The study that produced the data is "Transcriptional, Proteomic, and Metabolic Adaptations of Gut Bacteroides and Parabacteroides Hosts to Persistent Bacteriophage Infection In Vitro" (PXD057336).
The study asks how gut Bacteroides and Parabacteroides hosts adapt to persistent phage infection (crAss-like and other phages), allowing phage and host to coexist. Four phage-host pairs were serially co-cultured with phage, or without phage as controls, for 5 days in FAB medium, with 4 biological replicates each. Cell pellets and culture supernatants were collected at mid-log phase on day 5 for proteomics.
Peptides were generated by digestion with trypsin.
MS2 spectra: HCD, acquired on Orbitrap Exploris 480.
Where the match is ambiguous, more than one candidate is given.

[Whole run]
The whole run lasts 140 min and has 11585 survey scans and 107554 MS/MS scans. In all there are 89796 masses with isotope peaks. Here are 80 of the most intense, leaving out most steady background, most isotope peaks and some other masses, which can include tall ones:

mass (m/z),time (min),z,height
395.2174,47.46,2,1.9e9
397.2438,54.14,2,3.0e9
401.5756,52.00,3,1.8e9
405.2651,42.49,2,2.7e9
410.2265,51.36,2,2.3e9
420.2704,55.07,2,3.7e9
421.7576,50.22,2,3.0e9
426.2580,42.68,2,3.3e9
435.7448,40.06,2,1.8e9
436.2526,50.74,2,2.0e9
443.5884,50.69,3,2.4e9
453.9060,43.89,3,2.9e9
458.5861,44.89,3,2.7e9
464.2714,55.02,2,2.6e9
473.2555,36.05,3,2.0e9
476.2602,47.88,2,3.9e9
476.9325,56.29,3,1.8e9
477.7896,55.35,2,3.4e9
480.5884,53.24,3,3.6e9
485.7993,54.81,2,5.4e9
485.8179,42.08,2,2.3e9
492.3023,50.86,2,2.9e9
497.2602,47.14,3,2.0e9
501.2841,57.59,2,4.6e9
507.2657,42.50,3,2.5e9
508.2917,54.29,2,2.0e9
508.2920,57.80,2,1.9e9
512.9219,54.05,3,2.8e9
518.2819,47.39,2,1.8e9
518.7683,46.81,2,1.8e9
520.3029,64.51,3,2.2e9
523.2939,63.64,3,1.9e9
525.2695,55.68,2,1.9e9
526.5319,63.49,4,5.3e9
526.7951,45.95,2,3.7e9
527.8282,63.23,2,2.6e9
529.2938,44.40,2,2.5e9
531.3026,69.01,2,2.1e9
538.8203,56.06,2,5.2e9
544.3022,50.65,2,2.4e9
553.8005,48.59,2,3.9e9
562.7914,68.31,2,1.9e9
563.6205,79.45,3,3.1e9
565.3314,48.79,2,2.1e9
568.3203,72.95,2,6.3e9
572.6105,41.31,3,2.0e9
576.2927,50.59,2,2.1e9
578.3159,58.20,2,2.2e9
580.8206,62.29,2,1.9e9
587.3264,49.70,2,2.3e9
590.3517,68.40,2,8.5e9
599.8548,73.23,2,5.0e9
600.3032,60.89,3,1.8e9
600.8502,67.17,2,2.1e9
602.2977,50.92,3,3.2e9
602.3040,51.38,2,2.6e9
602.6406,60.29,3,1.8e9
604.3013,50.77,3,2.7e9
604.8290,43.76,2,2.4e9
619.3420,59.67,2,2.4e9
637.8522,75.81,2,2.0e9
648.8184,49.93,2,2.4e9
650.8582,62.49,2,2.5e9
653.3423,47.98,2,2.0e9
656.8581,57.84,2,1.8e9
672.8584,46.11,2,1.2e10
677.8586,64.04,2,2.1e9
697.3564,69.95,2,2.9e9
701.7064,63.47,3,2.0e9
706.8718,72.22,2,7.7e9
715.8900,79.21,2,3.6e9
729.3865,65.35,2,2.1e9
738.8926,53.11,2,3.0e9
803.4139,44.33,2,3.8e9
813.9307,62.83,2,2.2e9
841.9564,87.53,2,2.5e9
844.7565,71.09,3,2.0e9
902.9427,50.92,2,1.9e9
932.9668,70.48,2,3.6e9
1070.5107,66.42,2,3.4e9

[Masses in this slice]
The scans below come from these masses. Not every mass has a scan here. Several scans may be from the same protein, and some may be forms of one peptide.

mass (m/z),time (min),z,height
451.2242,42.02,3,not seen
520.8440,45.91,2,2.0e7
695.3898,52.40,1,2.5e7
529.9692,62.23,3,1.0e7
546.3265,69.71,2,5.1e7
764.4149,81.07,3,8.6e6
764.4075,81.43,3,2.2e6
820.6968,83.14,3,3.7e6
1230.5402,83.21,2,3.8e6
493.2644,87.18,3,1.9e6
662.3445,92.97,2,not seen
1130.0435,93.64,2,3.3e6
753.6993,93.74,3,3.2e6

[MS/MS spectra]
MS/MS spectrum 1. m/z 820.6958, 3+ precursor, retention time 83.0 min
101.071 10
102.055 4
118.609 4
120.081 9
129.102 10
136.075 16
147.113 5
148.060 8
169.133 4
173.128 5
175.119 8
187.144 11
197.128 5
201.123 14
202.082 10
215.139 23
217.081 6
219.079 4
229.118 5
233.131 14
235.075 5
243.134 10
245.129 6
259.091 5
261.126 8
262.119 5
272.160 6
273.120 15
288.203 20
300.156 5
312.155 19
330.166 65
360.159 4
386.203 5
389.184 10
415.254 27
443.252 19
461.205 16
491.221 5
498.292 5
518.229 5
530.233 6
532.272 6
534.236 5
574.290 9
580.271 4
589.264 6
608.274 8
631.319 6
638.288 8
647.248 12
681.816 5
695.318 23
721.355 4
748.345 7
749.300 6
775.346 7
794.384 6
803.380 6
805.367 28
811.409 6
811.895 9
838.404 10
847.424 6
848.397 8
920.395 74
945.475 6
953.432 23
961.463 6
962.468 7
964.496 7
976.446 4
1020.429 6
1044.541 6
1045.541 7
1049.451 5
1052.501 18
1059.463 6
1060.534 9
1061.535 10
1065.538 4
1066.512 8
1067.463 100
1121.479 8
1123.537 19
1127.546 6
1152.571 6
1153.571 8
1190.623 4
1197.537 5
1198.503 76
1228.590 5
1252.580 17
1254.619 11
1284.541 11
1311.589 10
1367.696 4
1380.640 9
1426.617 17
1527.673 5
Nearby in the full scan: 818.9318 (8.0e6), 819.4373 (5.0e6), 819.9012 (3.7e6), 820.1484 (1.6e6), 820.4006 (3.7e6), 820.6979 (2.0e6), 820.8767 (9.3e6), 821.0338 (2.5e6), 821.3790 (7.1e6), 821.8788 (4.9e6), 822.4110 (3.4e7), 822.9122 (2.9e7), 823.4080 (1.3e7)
Explained peaks: 148.06: y1+ +E | 647.25: y6+ | 775.35: y7+ +K | 1020.43: y9+ +NM | 1121.48: y10+ +T | 1284.54: y11+ +Y | 243.13: b2+ +LE | 749.30: b6+ | 259.09: y2-H2O+ | 1059.46: b9-H2O+ | 215.14: a2+ | 101.07: Q immonium | 102.06: E immonium | 120.08: F immonium | 136.08: Y immonium
Peptide: LEEFDDVQTVYTNMKPEGSEE
Est. probability: 90%
Protein: Probable transcriptional regulatory protein DW712_20665 (DW712_20665, A0A139LVM9, Bacteroides intestinalis)

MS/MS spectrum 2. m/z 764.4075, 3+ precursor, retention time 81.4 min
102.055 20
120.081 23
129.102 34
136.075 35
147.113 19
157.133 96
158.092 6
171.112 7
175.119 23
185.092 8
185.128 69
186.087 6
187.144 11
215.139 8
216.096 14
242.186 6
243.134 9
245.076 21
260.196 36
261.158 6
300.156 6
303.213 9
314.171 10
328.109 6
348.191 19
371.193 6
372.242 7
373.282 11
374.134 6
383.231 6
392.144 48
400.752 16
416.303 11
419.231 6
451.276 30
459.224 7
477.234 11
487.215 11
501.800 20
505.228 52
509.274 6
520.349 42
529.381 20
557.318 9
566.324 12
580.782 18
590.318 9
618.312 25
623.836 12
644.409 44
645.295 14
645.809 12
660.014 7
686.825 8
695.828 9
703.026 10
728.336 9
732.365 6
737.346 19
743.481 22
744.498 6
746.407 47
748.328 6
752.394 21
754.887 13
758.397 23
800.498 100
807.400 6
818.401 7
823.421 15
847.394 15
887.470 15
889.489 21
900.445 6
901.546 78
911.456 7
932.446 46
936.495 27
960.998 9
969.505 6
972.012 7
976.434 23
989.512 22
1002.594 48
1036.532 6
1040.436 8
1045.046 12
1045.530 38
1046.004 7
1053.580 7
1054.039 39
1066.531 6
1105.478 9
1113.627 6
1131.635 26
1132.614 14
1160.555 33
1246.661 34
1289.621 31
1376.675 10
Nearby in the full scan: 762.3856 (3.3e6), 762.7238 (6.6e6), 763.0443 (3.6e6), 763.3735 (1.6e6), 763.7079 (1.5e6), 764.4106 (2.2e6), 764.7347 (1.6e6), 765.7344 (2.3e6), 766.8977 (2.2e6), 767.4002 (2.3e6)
Explained peaks: 147.11: y1+ +K | 807.40: y7+ | 1376.68: y13+ | 936.50: y18++ | 972.01: y19++ +A | 185.13: b2+ +LA | 348.19: b3+ +Y | 419.23: b4+ +A | 129.10: y1-H2O+ | 989.51: y9-H2O+ | 157.13: a2+ | 758.40: prec-NH3+++ | 136.08: Y immonium
Peptide: LAYAPTLALSPQGTVSSWDKGK as its M+1 isotope
Est. probability: 60%
Also possible: none of these [40%]
Protein: TolC family protein (DW712_07700, A0A3E4KSH6, Bacteroides intestinalis), if the peptide is right

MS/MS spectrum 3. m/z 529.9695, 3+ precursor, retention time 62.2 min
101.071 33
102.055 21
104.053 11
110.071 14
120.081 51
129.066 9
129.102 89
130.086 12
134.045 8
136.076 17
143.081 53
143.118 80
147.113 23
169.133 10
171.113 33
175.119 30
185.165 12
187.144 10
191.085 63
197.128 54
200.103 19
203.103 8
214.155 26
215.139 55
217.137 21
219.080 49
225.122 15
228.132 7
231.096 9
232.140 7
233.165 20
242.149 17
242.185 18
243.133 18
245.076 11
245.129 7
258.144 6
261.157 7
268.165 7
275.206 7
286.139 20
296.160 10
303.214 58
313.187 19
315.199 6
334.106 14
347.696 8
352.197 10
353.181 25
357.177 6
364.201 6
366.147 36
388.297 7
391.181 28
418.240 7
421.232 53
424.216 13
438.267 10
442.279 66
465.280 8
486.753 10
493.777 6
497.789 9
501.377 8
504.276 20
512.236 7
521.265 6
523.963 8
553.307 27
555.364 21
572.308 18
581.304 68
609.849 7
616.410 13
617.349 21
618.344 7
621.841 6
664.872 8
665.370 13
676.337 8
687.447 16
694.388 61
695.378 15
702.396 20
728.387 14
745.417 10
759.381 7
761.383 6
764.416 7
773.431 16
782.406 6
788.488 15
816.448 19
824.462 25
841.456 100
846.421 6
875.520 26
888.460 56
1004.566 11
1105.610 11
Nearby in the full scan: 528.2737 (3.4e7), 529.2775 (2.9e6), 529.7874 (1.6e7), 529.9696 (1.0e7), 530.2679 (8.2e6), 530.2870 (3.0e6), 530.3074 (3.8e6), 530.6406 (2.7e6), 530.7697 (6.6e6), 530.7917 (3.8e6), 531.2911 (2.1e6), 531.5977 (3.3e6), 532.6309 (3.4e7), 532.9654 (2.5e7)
Explained peaks: 147.11: y1+ +K | 275.21: y2+ +K | 388.30: y3+ +L | 501.38: y4+ +I | 616.41: y5+ +D | 687.45: y6+ +A | 788.49: y7+ +T | 875.52: y8+ +S | 438.27: y8++ | 1004.57: y9+ +E | 1105.61: y10+ +T | 553.31: y10++ | 609.85: y11++ +I | 242.15: b2+ +QL | 129.10: y1-H2O+ | 130.09: y1-NH3+ | 493.78: y9-H2O++ | 664.87: y12-H2O++ | 665.37: y12-NH3++ | 225.12: b2-NH3+ | 352.20: b3-H2O+ | 353.18: b3-NH3+ | 465.28: b4-H2O+ | 695.38: b6-H2O+ | 782.41: b7-H2O+ | 101.07: a1+ | 214.16: a2+ | 523.96: prec-H2O+++ | 102.06: E immonium
Peptide: QLQITESTADILKK
Est. probability: 99%
Protein: TolC family protein (DW712_07700, A0A3E4KSH6, Bacteroides intestinalis)

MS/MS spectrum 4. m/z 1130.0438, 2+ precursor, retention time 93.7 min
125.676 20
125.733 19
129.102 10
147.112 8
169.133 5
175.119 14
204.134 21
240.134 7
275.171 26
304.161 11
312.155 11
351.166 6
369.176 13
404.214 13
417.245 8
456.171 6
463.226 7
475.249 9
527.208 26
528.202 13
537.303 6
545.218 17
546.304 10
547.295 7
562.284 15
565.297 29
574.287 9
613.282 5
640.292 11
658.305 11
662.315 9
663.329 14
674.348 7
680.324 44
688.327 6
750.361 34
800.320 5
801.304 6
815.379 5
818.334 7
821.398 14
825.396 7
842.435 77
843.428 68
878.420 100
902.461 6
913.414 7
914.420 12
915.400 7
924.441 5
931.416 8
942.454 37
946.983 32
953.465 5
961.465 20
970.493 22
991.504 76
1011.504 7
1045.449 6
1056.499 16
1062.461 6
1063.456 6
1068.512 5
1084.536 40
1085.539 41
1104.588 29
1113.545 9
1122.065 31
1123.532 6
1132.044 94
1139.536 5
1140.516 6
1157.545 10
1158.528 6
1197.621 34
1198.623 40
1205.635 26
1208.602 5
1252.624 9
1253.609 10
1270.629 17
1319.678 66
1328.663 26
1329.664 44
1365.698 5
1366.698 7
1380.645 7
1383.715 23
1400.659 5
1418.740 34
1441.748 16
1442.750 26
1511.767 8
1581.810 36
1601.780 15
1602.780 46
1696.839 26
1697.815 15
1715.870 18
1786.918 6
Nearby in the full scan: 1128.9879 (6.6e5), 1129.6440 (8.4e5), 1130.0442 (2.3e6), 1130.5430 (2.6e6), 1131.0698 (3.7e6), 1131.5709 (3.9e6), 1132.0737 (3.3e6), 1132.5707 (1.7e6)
Explained peaks: 175.12: y1+ +R | 304.16: y2+ +E | 417.25: y3+ +I | 674.35: y5+ +QE | 842.44: y7+ +PA | 970.49: y8+ +Q | 1084.54: y9+ +N | 1197.62: y10+ +L | 1328.66: y11+ +M | 1441.75: y12+ +L | 1601.78: y13+ +C(+57.02) | 545.22: b5+ | 658.31: b6+ +L | 818.33: b7+ +C(+57.02) | 931.42: b8+ +L | 1062.46: b9+ +M | 953.47: y8-NH3+ | 1696.84: y14-H2O+ | 456.17: b4-H2O+ | 527.21: b5-H2O+ | 640.29: b6-H2O+ | 800.32: b7-H2O+ | 801.30: b7-NH3+ | 913.41: b8-H2O+ | 1063.46: b9+ 13C | 1085.54: y9+ 13C | 1198.62: y10+ 13C | 1442.75: y12+ 13C
Peptide: ETENALC(+57.02)LMLNQPAQEIER
Est. probability: 99%
Protein: TolC family protein (DW712_07700, A0A3E4KSH6, Bacteroides intestinalis)

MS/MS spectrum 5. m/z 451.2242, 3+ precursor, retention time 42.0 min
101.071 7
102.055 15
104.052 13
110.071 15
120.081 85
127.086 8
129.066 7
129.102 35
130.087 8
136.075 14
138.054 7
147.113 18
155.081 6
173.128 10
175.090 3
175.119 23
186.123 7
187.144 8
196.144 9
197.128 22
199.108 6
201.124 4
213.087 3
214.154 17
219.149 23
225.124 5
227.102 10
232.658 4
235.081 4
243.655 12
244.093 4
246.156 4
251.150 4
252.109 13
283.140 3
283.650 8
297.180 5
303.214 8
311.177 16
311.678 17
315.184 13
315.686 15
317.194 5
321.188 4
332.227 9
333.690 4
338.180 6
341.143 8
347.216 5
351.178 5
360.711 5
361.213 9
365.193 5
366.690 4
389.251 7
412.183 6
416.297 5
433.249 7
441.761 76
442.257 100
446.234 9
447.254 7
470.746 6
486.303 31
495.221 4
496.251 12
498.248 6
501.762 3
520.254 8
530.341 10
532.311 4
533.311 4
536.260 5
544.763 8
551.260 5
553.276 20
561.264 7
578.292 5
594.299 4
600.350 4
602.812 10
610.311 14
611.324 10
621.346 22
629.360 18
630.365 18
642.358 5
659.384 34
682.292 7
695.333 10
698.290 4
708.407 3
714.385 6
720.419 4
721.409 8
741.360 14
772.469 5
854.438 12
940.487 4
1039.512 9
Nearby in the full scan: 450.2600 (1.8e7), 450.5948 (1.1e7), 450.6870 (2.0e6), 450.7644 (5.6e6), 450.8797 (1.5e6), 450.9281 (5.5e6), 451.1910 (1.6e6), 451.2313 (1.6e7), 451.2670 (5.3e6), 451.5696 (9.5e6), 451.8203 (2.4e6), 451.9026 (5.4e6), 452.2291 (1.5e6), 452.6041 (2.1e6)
Explained peaks: 175.12: y1+ +R | 389.25: y3+ +TL | 486.30: y4+ +P | 243.66: y4++ | 600.35: y5+ +N | 714.39: y6+ +N | 940.49: y8+ +PE | 470.75: y8++ | 129.07: b2+ +AG | 283.14: b4+ +GP | 412.18: b5+ +E | 186.12: y3-H2O++ | 101.07: a2+ | 102.06: E immonium
Peptide: AGGPEPENNPTLR
Est. probability: 90%
Protein: Probable transcriptional regulatory protein DW712_20665 (DW712_20665, A0A139LVM9, Bacteroides intestinalis)
Apparently also in the isolation window: TVHIEDPDEAAR (3+, m/z 451.55): 201.12: b2+ | 246.16: y2+ | 317.19: y3+ | 338.18: b3+ | 446.23: y4+ | 561.26: y5+ | 695.33: b6+

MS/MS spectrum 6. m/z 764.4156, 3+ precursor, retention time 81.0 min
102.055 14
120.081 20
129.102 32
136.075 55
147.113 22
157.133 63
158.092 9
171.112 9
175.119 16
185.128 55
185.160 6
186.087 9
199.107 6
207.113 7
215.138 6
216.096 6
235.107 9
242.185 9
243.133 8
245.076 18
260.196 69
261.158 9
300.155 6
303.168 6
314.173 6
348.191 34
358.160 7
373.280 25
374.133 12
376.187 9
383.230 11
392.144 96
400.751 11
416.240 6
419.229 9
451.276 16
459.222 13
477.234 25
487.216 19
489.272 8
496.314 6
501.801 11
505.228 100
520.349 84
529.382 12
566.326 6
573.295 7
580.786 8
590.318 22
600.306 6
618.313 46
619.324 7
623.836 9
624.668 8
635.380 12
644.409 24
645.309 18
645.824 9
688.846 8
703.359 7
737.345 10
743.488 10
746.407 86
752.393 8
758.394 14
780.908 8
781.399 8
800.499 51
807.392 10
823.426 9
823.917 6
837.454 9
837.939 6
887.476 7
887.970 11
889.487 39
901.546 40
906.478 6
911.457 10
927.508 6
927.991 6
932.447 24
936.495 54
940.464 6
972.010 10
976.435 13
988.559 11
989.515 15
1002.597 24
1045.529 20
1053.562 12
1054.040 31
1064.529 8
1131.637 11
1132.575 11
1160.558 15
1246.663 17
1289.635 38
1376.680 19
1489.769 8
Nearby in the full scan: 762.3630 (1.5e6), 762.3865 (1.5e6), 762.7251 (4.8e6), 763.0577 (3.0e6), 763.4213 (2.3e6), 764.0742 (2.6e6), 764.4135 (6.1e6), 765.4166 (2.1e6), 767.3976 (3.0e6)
Explained peaks: 147.11: y1+ +K | 807.39: y7+ | 906.48: y8+ +V | 1064.53: y10+ +GT | 1289.64: y12+ +PQ | 1376.68: y13+ +S | 688.85: y13++ | 1489.77: y14+ +L | 780.91: y15++ +A | 837.45: y16++ +L | 887.97: y17++ +T | 936.50: y18++ +P | 972.01: y19++ +A | 1053.56: y20++ +Y | 185.13: b2+ +LA | 348.19: b3+ +Y | 419.23: b4+ +A | 129.10: y1-H2O+ | 989.52: y9-H2O+ | 927.51: y18-H2O++ | 927.99: y18-NH3++ | 157.13: a2+ | 758.39: prec-NH3+++ | 383.23: APTL internal | 496.31: PTLAL internal | 136.08: Y immonium
Peptide: LAYAPTLALSPQGTVSSWDKGK as its M+1 isotope
Est. probability: 90%
Protein: TolC family protein (DW712_07700, A0A3E4KSH6, Bacteroides intestinalis)

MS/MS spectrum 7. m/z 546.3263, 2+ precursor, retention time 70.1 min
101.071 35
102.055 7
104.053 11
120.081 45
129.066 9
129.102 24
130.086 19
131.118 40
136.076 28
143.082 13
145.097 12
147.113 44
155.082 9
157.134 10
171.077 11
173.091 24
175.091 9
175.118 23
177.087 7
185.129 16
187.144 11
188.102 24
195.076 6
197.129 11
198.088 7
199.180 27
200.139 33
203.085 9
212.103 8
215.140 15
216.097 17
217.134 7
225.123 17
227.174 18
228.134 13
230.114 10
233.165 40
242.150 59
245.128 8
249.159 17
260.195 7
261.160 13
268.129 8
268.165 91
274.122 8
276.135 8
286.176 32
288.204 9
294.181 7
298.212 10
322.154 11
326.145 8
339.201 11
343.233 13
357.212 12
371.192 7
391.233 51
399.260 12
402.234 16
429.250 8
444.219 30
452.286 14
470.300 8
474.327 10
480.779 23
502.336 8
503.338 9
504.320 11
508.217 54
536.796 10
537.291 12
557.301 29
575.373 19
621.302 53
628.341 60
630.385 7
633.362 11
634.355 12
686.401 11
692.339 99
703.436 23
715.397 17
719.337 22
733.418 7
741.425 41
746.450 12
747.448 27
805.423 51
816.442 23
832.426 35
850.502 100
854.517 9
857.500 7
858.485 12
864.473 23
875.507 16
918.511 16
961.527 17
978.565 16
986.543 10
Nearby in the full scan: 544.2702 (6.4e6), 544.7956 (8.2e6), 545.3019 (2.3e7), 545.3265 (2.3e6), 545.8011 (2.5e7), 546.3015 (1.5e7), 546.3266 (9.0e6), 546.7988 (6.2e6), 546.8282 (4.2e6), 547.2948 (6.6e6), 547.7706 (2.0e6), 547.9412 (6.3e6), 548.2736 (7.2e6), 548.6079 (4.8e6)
Explained peaks: 147.11: y1+ +K | 260.20: y2+ +L | 474.33: y4+ +TL | 575.37: y5+ +T | 703.44: y6+ +Q | 850.50: y7+ +F | 978.57: y8+ +Q | 242.15: b2+ +IQ | 129.10: y1-H2O+ | 130.09: y1-NH3+ | 686.40: y6-NH3+ | 961.53: y8-NH3+ | 480.78: y8-H2O++ | 225.12: b2-NH3+ | 101.07: Q immonium | 120.08: F immonium
Peptide: IQFQTTLLK
Est. probability: 99%
Protein: TolC family protein (DW712_07700, A0A3E4KSH6, Bacteroides intestinalis)
Apparently also in the isolation window: ATILALGEM(+15.99)R (2+, m/z 545.80): 173.09: b2+ | 175.12: y1+ | 286.18: b3+ | 322.15: y2+ | 399.26: b4+ | 470.30: b5+ | 508.22: y4+ | 621.30: y5+ | 692.34: y6+ | 805.42: y7+ | 918.51: y8+

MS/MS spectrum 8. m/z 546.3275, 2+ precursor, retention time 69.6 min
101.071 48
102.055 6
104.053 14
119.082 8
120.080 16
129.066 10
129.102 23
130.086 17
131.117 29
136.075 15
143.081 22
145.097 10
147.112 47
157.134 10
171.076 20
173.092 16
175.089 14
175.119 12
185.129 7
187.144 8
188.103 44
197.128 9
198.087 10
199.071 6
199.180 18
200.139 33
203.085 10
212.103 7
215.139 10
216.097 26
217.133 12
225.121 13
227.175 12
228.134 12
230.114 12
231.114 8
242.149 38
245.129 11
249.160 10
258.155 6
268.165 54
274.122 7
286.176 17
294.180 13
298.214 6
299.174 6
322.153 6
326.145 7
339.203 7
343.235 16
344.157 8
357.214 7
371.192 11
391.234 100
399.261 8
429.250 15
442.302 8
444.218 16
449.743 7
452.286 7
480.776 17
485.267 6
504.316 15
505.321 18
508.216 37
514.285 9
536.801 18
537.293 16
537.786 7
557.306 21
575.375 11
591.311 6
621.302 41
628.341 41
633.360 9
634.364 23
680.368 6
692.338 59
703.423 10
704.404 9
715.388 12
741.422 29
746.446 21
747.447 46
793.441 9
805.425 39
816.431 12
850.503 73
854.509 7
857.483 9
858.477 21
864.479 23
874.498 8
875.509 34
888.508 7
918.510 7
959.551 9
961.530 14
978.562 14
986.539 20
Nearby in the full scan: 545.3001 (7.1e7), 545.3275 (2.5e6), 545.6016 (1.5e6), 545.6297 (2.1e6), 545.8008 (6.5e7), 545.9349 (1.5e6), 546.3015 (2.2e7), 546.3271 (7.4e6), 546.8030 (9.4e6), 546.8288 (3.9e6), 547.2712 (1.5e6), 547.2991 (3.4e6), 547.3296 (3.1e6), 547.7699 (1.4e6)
Same precursor as scan 7 and at about the same time. Recurring here: scan 7's b2+, y1+, y5+, y7+ and y8+.
Explained peaks: 147.11: y1+ +K | 575.38: y5+ | 850.50: y7+ +FQ | 978.56: y8+ +Q | 242.15: b2+ +IQ | 129.10: y1-H2O+ | 130.09: y1-NH3+ | 961.53: y8-NH3+ | 480.78: y8-H2O++ | 225.12: b2-NH3+ | 101.07: Q immonium | 120.08: F immonium
Peptide: IQFQTTLLK
Est. probability: 99%
Protein: TolC family protein (DW712_07700, A0A3E4KSH6, Bacteroides intestinalis)

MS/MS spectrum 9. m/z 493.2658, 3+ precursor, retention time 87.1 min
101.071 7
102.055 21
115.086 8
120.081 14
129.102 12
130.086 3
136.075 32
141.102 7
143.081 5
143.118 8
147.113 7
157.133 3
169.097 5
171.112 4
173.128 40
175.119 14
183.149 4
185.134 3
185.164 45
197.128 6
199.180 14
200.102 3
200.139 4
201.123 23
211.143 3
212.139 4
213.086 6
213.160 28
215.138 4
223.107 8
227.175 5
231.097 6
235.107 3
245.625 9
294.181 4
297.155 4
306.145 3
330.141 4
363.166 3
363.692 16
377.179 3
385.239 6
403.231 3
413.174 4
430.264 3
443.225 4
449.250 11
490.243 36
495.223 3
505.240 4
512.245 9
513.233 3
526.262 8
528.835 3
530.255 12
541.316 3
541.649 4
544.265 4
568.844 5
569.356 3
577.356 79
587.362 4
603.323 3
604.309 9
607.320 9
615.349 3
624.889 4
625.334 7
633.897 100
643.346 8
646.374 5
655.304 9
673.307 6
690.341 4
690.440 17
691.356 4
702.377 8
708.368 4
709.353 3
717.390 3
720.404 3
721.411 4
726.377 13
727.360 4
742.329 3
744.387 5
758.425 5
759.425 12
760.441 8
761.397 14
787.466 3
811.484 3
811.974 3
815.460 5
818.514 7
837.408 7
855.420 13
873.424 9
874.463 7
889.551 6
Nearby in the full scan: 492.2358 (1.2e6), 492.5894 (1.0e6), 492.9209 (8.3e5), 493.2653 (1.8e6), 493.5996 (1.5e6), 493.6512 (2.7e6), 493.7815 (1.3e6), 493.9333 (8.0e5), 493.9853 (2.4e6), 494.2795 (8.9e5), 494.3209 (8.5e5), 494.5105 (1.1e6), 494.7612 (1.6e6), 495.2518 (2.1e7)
Explained peaks: 175.12: y1+ +R | 490.24: y4+ +PSM | 245.63: y4++ | 603.32: y5+ +L | 761.40: y7+ +AS | 143.08: b2+ +AA | 306.15: b3+ +Y | 377.18: b4+ +A | 505.24: b5+ +Q | 604.31: b6+ +V | 717.39: b7+ +L | 115.09: a2+ | 101.07: Q immonium | 136.08: Y immonium
Peptide: AAYAQVLASLPSMR
Est. probability: 90%
Protein: TolC family protein (DW712_07700, A0A3E4KSH6, Bacteroides intestinalis)

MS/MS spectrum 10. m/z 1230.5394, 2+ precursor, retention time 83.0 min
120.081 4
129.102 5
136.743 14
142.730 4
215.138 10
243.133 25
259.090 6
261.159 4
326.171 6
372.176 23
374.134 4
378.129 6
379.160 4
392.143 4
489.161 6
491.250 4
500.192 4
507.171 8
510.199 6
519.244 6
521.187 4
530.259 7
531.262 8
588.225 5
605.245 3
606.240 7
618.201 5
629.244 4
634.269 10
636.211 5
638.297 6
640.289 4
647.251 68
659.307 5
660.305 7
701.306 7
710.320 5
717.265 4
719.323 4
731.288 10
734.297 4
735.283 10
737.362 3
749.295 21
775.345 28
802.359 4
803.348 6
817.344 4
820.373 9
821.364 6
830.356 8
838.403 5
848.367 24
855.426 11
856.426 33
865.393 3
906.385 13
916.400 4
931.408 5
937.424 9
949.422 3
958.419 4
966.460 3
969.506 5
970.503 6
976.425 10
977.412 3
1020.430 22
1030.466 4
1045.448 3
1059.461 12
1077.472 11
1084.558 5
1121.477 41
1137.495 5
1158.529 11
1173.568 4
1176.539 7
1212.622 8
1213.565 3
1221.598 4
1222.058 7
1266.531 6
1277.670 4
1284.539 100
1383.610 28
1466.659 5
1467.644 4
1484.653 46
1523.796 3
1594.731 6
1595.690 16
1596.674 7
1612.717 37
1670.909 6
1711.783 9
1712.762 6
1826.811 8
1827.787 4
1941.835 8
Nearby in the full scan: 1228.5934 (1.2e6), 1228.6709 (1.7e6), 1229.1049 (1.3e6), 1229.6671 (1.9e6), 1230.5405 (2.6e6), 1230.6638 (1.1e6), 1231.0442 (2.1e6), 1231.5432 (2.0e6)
The same neutral mass as scan 1, in a different charge state and at about the same time. Recurring here: scan 1's b2+, b6+, y6+, y7+, y9+, y10+ and y11+.
Explained peaks: 647.25: y6+ | 775.35: y7+ +K | 906.39: y8+ +M | 1020.43: y9+ +N | 1121.48: y10+ +T | 1284.54: y11+ +Y | 1383.61: y12+ +V | 1484.65: y13+ +T | 1612.72: y14+ +Q | 1711.78: y15+ +V | 1826.81: y16+ +D | 1941.84: y17+ +D | 243.13: b2+ +LE | 372.18: b3+ +E | 519.24: b4+ +F | 634.27: b5+ +D | 749.30: b6+ +D | 848.37: b7+ +V | 976.43: b8+ +Q | 1077.47: b9+ +T | 1176.54: b10+ +V | 259.09: y2-H2O+ | 629.24: y6-H2O+ | 1266.53: y11-H2O+ | 1595.69: y14-NH3+ | 731.29: b6-H2O+ | 830.36: b7-H2O+ | 958.42: b8-H2O+ | 1059.46: b9-H2O+ | 1158.53: b10-H2O+ | 215.14: a2+ | 491.25: a4+ | 820.37: a7+ | 374.13: EFD-H2O internal | 378.13: FDD internal | 379.16: YTN internal | 392.14: EFD internal | 507.17: EFDD internal | 510.20: YTNM internal | 521.19: EEFD internal | 120.08: F immonium
Peptide: LEEFDDVQTVYTNMKPEGSEE
Est. probability: 99%
Protein: Probable transcriptional regulatory protein DW712_20665 (DW712_20665, A0A139LVM9, Bacteroides intestinalis)

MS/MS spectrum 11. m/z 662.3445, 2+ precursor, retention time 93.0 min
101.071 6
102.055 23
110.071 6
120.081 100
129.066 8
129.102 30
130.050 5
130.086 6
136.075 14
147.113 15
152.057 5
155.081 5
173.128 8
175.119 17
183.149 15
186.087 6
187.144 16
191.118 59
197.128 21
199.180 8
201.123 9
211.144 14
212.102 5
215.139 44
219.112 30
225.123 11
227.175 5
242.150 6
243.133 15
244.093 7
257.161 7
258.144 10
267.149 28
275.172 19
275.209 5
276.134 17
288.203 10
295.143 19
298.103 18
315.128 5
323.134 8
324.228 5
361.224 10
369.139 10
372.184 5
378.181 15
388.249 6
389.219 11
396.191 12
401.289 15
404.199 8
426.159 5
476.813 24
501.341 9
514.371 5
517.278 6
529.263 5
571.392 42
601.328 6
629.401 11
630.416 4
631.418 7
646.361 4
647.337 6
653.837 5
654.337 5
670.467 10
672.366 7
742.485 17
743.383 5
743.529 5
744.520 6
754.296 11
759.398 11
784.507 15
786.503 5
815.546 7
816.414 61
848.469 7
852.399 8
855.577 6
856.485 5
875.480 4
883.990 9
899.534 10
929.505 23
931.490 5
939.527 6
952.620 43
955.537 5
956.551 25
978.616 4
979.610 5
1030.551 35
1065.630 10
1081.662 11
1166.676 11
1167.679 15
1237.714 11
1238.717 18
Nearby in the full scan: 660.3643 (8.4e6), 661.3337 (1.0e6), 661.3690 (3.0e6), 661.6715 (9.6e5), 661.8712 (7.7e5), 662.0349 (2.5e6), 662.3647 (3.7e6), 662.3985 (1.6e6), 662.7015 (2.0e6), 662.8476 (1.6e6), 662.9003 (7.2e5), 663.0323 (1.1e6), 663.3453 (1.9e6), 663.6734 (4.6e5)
Explained peaks: no assignments
Peptide: none found
A peptide near this m/z would explain some peaks: EIEPLLQAGLIK (2+, m/z 662.40): 147.11: y1+ | 243.13: b2+ | 501.34: y5+ | 629.40: y6+ | 742.49: y7+ | 952.62: y9+ | 1081.66: y10+

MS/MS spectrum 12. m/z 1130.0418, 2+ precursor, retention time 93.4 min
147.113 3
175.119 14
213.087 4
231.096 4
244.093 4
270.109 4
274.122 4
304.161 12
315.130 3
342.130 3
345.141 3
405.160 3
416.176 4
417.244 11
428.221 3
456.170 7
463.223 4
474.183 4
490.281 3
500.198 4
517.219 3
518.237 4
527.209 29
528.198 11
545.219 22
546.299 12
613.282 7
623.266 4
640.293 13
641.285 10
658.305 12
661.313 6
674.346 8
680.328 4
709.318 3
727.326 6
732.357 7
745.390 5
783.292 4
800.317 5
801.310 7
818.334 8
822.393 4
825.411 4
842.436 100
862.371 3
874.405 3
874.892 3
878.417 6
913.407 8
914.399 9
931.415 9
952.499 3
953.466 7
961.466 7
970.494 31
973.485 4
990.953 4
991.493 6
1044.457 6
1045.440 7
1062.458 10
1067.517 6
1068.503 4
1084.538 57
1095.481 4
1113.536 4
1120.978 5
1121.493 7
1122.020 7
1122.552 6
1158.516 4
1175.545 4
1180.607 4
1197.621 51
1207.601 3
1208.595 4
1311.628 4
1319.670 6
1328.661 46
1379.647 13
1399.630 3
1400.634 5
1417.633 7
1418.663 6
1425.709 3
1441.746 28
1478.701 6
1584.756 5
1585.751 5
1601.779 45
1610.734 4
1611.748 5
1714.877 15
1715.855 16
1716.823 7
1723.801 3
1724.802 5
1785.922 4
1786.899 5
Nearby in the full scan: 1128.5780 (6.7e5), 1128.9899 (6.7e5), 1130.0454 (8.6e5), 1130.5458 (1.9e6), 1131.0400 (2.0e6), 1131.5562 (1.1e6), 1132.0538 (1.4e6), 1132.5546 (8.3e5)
Same precursor as scan 4 and at about the same time. The peaks in common include that scan's y5+, y7+, y8+, y9+, y10+, y11+, y12+ and y13+.
Explained peaks: 175.12: y1+ +R | 304.16: y2+ +E | 417.24: y3+ +I | 674.35: y5+ +QE | 745.39: y6+ +A | 842.44: y7+ +P | 970.49: y8+ +Q | 1084.54: y9+ +N | 1197.62: y10+ +L | 1328.66: y11+ +M | 1441.75: y12+ +L | 1601.78: y13+ +C(+57.02) | 231.10: b2+ +ET | 474.18: b4+ +EN | 545.22: b5+ +A | 658.31: b6+ +L | 818.33: b7+ +C(+57.02) | 931.42: b8+ +L | 1062.46: b9+ +M | 1175.55: b10+ +L | 1417.63: b12+ +NQ | 825.41: y7-NH3+ | 953.47: y8-NH3+ | 1067.52: y9-NH3+ | 1311.63: y11-NH3+ | 1584.76: y13-NH3+ | 213.09: b2-H2O+ | 342.13: b3-H2O+ | 456.17: b4-H2O+ | 527.21: b5-H2O+ | 528.20: b5-NH3+ | 640.29: b6-H2O+ | 800.32: b7-H2O+ | 801.31: b7-NH3+ | 913.41: b8-H2O+ | 914.40: b8-NH3+ | 1044.46: b9-H2O+ | 1045.44: b9-NH3+ | 1158.52: b10-NH3+ | 1399.63: b12-H2O+ | 244.09: EN internal | 274.12: LC(+57.02) internal | 315.13: ENA internal | 345.14: TEN internal | 405.16: C(+57.02)LM internal | 416.18: TENA internal | 1400.63: b12-H2O+ 13C | 1585.75: y13-NH3+ 13C
Peptide: ETENALC(+57.02)LMLNQPAQEIER
Est. probability: 99%
Protein: TolC family protein (DW712_07700, A0A3E4KSH6, Bacteroides intestinalis)

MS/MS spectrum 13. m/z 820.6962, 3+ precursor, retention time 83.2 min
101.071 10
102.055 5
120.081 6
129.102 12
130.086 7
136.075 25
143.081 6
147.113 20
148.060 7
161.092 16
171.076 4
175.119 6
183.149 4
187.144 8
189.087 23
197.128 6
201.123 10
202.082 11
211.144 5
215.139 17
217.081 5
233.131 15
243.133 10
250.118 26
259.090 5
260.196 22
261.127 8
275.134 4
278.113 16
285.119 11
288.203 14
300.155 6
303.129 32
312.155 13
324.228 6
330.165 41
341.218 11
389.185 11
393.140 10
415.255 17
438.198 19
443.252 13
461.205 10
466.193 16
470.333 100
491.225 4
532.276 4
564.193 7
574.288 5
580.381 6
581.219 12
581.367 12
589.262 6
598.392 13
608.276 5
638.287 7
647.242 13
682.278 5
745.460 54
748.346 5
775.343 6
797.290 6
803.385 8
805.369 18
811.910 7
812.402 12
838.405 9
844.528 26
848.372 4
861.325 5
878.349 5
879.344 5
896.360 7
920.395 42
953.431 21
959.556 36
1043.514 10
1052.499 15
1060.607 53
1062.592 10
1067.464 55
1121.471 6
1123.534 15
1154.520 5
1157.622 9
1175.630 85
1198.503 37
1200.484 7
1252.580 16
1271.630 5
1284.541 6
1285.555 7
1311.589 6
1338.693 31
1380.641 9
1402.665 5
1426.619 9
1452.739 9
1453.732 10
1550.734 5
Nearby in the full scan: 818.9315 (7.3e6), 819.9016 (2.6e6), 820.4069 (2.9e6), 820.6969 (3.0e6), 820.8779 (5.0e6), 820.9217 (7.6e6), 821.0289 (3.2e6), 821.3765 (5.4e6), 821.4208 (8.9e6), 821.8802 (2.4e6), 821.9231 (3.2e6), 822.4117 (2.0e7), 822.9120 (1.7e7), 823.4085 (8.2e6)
Same precursor as scan 1 and at about the same time. Shared peaks include that scan's b2+, y1+, y6+, y7+, y10+ and y11+.
Explained peaks: 148.06: y1+ +E | 647.24: y6+ | 775.34: y7+ +K | 1121.47: y10+ +TNM | 1284.54: y11+ +Y | 243.13: b2+ +LE | 848.37: b7+ | 259.09: y2-H2O+ | 215.14: a2+ | 101.07: Q immonium | 102.06: E immonium | 120.08: F immonium | 136.08: Y immonium | 1285.56: y11+ 13C
Peptide: LEEFDDVQTVYTNMKPEGSEE
Est. probability: 90%
Protein: Probable transcriptional regulatory protein DW712_20665 (DW712_20665, A0A139LVM9, Bacteroides intestinalis)
Apparently also in the isolation window: TSNYDTDVFQPIIK (2+, m/z 820.91): 147.11: y1+ | 189.09: b2+ | 260.20: y2+ | 303.13: b3+ | 466.19: b4+ | 470.33: y4+ | 581.22: b5+ | 598.39: y5+ | 745.46: y6+ | 797.29: b7+ | 844.53: y7+ | 896.36: b8+ | 959.56: y8+ | 1060.61: y9+ | 1175.63: y10+ | 1338.69: y11+ | 1452.74: y12+

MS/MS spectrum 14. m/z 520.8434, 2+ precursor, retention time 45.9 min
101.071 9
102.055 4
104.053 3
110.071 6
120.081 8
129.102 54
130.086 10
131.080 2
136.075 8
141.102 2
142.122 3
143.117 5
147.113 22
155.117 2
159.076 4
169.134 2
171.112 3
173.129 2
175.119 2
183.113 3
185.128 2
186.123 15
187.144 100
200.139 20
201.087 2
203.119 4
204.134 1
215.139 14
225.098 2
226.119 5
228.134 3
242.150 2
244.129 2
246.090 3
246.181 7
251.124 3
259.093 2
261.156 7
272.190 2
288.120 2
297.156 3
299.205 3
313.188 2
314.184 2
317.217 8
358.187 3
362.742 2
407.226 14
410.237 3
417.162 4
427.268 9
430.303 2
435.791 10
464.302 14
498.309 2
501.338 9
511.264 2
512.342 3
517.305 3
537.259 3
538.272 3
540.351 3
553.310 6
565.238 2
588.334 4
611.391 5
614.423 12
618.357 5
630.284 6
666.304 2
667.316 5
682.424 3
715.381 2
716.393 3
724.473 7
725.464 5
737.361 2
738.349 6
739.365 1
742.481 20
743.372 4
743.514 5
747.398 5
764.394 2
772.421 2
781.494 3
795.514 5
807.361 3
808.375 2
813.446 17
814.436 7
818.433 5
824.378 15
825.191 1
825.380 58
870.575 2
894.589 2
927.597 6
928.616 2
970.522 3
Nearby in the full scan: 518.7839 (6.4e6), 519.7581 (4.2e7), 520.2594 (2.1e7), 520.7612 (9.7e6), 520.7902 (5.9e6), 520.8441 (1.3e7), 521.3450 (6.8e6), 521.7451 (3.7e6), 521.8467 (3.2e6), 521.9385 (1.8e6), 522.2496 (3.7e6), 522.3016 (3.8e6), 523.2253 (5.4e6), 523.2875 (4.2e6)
Explained peaks: 147.11: y1+ +K | 246.18: y2+ +V | 317.22: y3+ +A | 430.30: y4+ +I | 501.34: y5+ +A | 614.42: y6+ +I | 742.48: y7+ +Q | 870.58: y8+ +K | 435.79: y8++ | 927.60: y9+ +G | 464.30: y9++ | 171.11: b2+ +LG | 299.21: b3+ +K | 427.27: b4+ +Q | 540.35: b5+ +I | 611.39: b6+ +A | 724.47: b7+ +I | 362.74: b7++ | 795.51: b8+ +A | 129.10: y1-H2O+ | 130.09: y1-NH3+ | 410.24: b4-NH3+ | 143.12: a2+ | 313.19: QIA internal | 314.18: GKQ internal | 101.07: Q immonium
Peptide: LGKQIAIAVK
Est. probability: 99%
Protein: Probable transcriptional regulatory protein DW712_20665 (DW712_20665, A0A139LVM9, Bacteroides intestinalis)

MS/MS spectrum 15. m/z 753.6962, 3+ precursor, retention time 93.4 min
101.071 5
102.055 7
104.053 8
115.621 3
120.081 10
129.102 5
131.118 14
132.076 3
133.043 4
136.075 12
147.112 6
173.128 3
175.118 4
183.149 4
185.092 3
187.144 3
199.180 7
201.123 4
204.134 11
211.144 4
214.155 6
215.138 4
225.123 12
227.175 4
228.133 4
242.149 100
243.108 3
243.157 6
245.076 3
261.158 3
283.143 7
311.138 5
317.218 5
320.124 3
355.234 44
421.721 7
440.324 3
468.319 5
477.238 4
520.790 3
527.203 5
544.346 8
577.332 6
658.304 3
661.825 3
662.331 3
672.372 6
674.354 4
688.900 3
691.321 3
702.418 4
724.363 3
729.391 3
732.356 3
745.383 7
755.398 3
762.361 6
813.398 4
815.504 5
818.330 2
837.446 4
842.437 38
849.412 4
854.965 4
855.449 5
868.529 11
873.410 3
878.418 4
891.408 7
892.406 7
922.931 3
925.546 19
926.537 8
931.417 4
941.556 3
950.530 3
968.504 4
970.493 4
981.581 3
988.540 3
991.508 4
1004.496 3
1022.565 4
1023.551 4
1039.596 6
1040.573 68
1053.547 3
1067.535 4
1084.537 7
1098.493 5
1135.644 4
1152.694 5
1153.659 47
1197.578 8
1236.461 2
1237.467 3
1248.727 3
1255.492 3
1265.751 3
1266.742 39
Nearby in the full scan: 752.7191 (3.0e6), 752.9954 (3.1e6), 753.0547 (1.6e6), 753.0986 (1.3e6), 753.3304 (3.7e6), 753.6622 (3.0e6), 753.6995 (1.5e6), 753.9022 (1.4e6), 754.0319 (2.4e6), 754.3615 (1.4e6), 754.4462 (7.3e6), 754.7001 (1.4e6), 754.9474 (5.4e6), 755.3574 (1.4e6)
The same neutral mass as scan 12, in a different charge state and at about the same time. The peaks in common include that scan's b6+, b7+, b8+, y1+, y6+, y7+, y8+ and y9+.
Explained peaks: 175.12: y1+ +R | 745.38: y6+ | 842.44: y7+ +P | 421.72: y7++ | 970.49: y8+ +Q | 1084.54: y9+ +N | 658.30: b6+ | 818.33: b7+ +C(+57.02) | 931.42: b8+ +L | 477.24: y8-NH3++ | 849.41: y14-NH3++ | 527.20: b5-H2O+ | 102.06: a1+ | 101.07: Q immonium | 104.05: M immonium | 133.04: C(cam) immonium
Peptide: ETENALC(+57.02)LMLNQPAQEIER
Est. probability: 90%
Protein: TolC family protein (DW712_07700, A0A3E4KSH6, Bacteroides intestinalis)

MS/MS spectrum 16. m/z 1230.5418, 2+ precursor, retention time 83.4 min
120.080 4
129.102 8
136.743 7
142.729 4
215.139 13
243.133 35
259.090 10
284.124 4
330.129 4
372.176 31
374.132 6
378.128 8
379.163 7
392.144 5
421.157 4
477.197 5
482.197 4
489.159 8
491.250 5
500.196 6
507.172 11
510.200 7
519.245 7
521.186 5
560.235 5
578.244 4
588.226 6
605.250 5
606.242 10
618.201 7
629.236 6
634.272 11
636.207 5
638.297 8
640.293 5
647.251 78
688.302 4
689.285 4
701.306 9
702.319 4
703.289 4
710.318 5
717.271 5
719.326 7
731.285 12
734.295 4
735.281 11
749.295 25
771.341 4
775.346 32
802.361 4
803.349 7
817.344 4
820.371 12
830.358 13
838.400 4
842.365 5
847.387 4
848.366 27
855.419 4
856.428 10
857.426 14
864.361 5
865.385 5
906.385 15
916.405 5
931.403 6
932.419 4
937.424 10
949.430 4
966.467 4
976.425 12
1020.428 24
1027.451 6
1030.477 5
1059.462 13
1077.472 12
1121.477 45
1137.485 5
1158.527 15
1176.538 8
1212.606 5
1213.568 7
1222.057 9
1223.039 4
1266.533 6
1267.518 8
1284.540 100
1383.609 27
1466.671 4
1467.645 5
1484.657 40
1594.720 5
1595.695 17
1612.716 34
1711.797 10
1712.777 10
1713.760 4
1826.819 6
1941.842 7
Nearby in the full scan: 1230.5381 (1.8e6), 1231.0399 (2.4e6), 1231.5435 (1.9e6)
Same neutral mass as scan 13, in a different charge state and at about the same time. Shared peaks include scan 13's b2+, b7+, y6+, y7+, y10+ and y11+.
Explained peaks: 421.16: y4+ | 647.25: y6+ +PE | 775.35: y7+ +K | 906.39: y8+ +M | 1020.43: y9+ +N | 1121.48: y10+ +T | 1284.54: y11+ +Y | 1383.61: y12+ +V | 1484.66: y13+ +T | 1612.72: y14+ +Q | 1711.80: y15+ +V | 1826.82: y16+ +D | 1941.84: y17+ +D | 243.13: b2+ +LE | 372.18: b3+ +E | 519.25: b4+ +F | 634.27: b5+ +D | 749.30: b6+ +D | 848.37: b7+ +V | 976.43: b8+ +Q | 1077.47: b9+ +T | 1176.54: b10+ +V | 259.09: y2-H2O+ | 629.24: y6-H2O+ | 1266.53: y11-H2O+ | 1267.52: y11-NH3+ | 1595.70: y14-NH3+ | 847.39: y15-H2O++ | 731.29: b6-H2O+ | 830.36: b7-H2O+ | 1059.46: b9-H2O+ | 1158.53: b10-H2O+ | 215.14: a2+ | 491.25: a4+ | 820.37: a7+ | 284.12: PEG internal | 330.13: DDV internal | 374.13: EFD-H2O internal | 378.13: FDD internal | 379.16: YTN internal | 392.14: EFD internal | 477.20: FDDV internal | 500.20: PEGSE internal | 507.17: EFDD internal | 510.20: YTNM internal | 521.19: EEFD internal | 120.08: F immonium
Peptide: LEEFDDVQTVYTNMKPEGSEE
Est. probability: 99%
Protein: Probable transcriptional regulatory protein DW712_20665 (DW712_20665, A0A139LVM9, Bacteroides intestinalis)

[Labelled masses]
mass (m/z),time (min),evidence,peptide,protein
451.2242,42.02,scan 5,AGGPEPENNPTLR,Probable transcriptional regulatory protein DW712_20665 (A0A139LVM9)
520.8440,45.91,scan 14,LGKQIAIAVK,Probable transcriptional regulatory protein DW712_20665 (A0A139LVM9)
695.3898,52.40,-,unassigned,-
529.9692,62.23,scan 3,QLQITESTADILKK,TolC family protein (A0A3E4KSH6)
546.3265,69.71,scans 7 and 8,IQFQTTLLK,TolC family protein (A0A3E4KSH6)
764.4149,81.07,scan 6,LAYAPTLALSPQGTVSSWDKGK as its M+1 isotope,TolC family protein (A0A3E4KSH6)
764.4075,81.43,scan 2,LAYAPTLALSPQGTVSSWDKGK as its M+1 isotope (uncertain),"TolC family protein (A0A3E4KSH6), if the peptide is right"
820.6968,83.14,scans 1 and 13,LEEFDDVQTVYTNMKPEGSEE,Probable transcriptional regulatory protein DW712_20665 (A0A139LVM9)
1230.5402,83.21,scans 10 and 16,LEEFDDVQTVYTNMKPEGSEE,Probable transcriptional regulatory protein DW712_20665 (A0A139LVM9)
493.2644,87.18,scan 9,AAYAQVLASLPSMR,TolC family protein (A0A3E4KSH6)
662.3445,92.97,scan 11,unassigned,-
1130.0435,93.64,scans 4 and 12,ETENALC(+57.02)LMLNQPAQEIER,TolC family protein (A0A3E4KSH6)
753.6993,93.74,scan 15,ETENALC(+57.02)LMLNQPAQEIER,TolC family protein (A0A3E4KSH6)

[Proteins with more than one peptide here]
- Scans 1, 5, 10, 13, 14 and 16: 3 peptides of Probable transcriptional regulatory protein DW712_20665 (DW712_20665, A0A139LVM9, Bacteroides intestinalis). These scans cover residues 26-48 and 225-245 of its 245 residues.
- Scans 3, 4, 6, 7, 8, 9, 12 and 15: 5 peptides of TolC family protein (DW712_07700, A0A3E4KSH6, Bacteroides intestinalis). These scans cover residues 100-121, 184-197, 223-236, 241-259 and 367-375 of its 463 residues. Scan 2 may belong here too.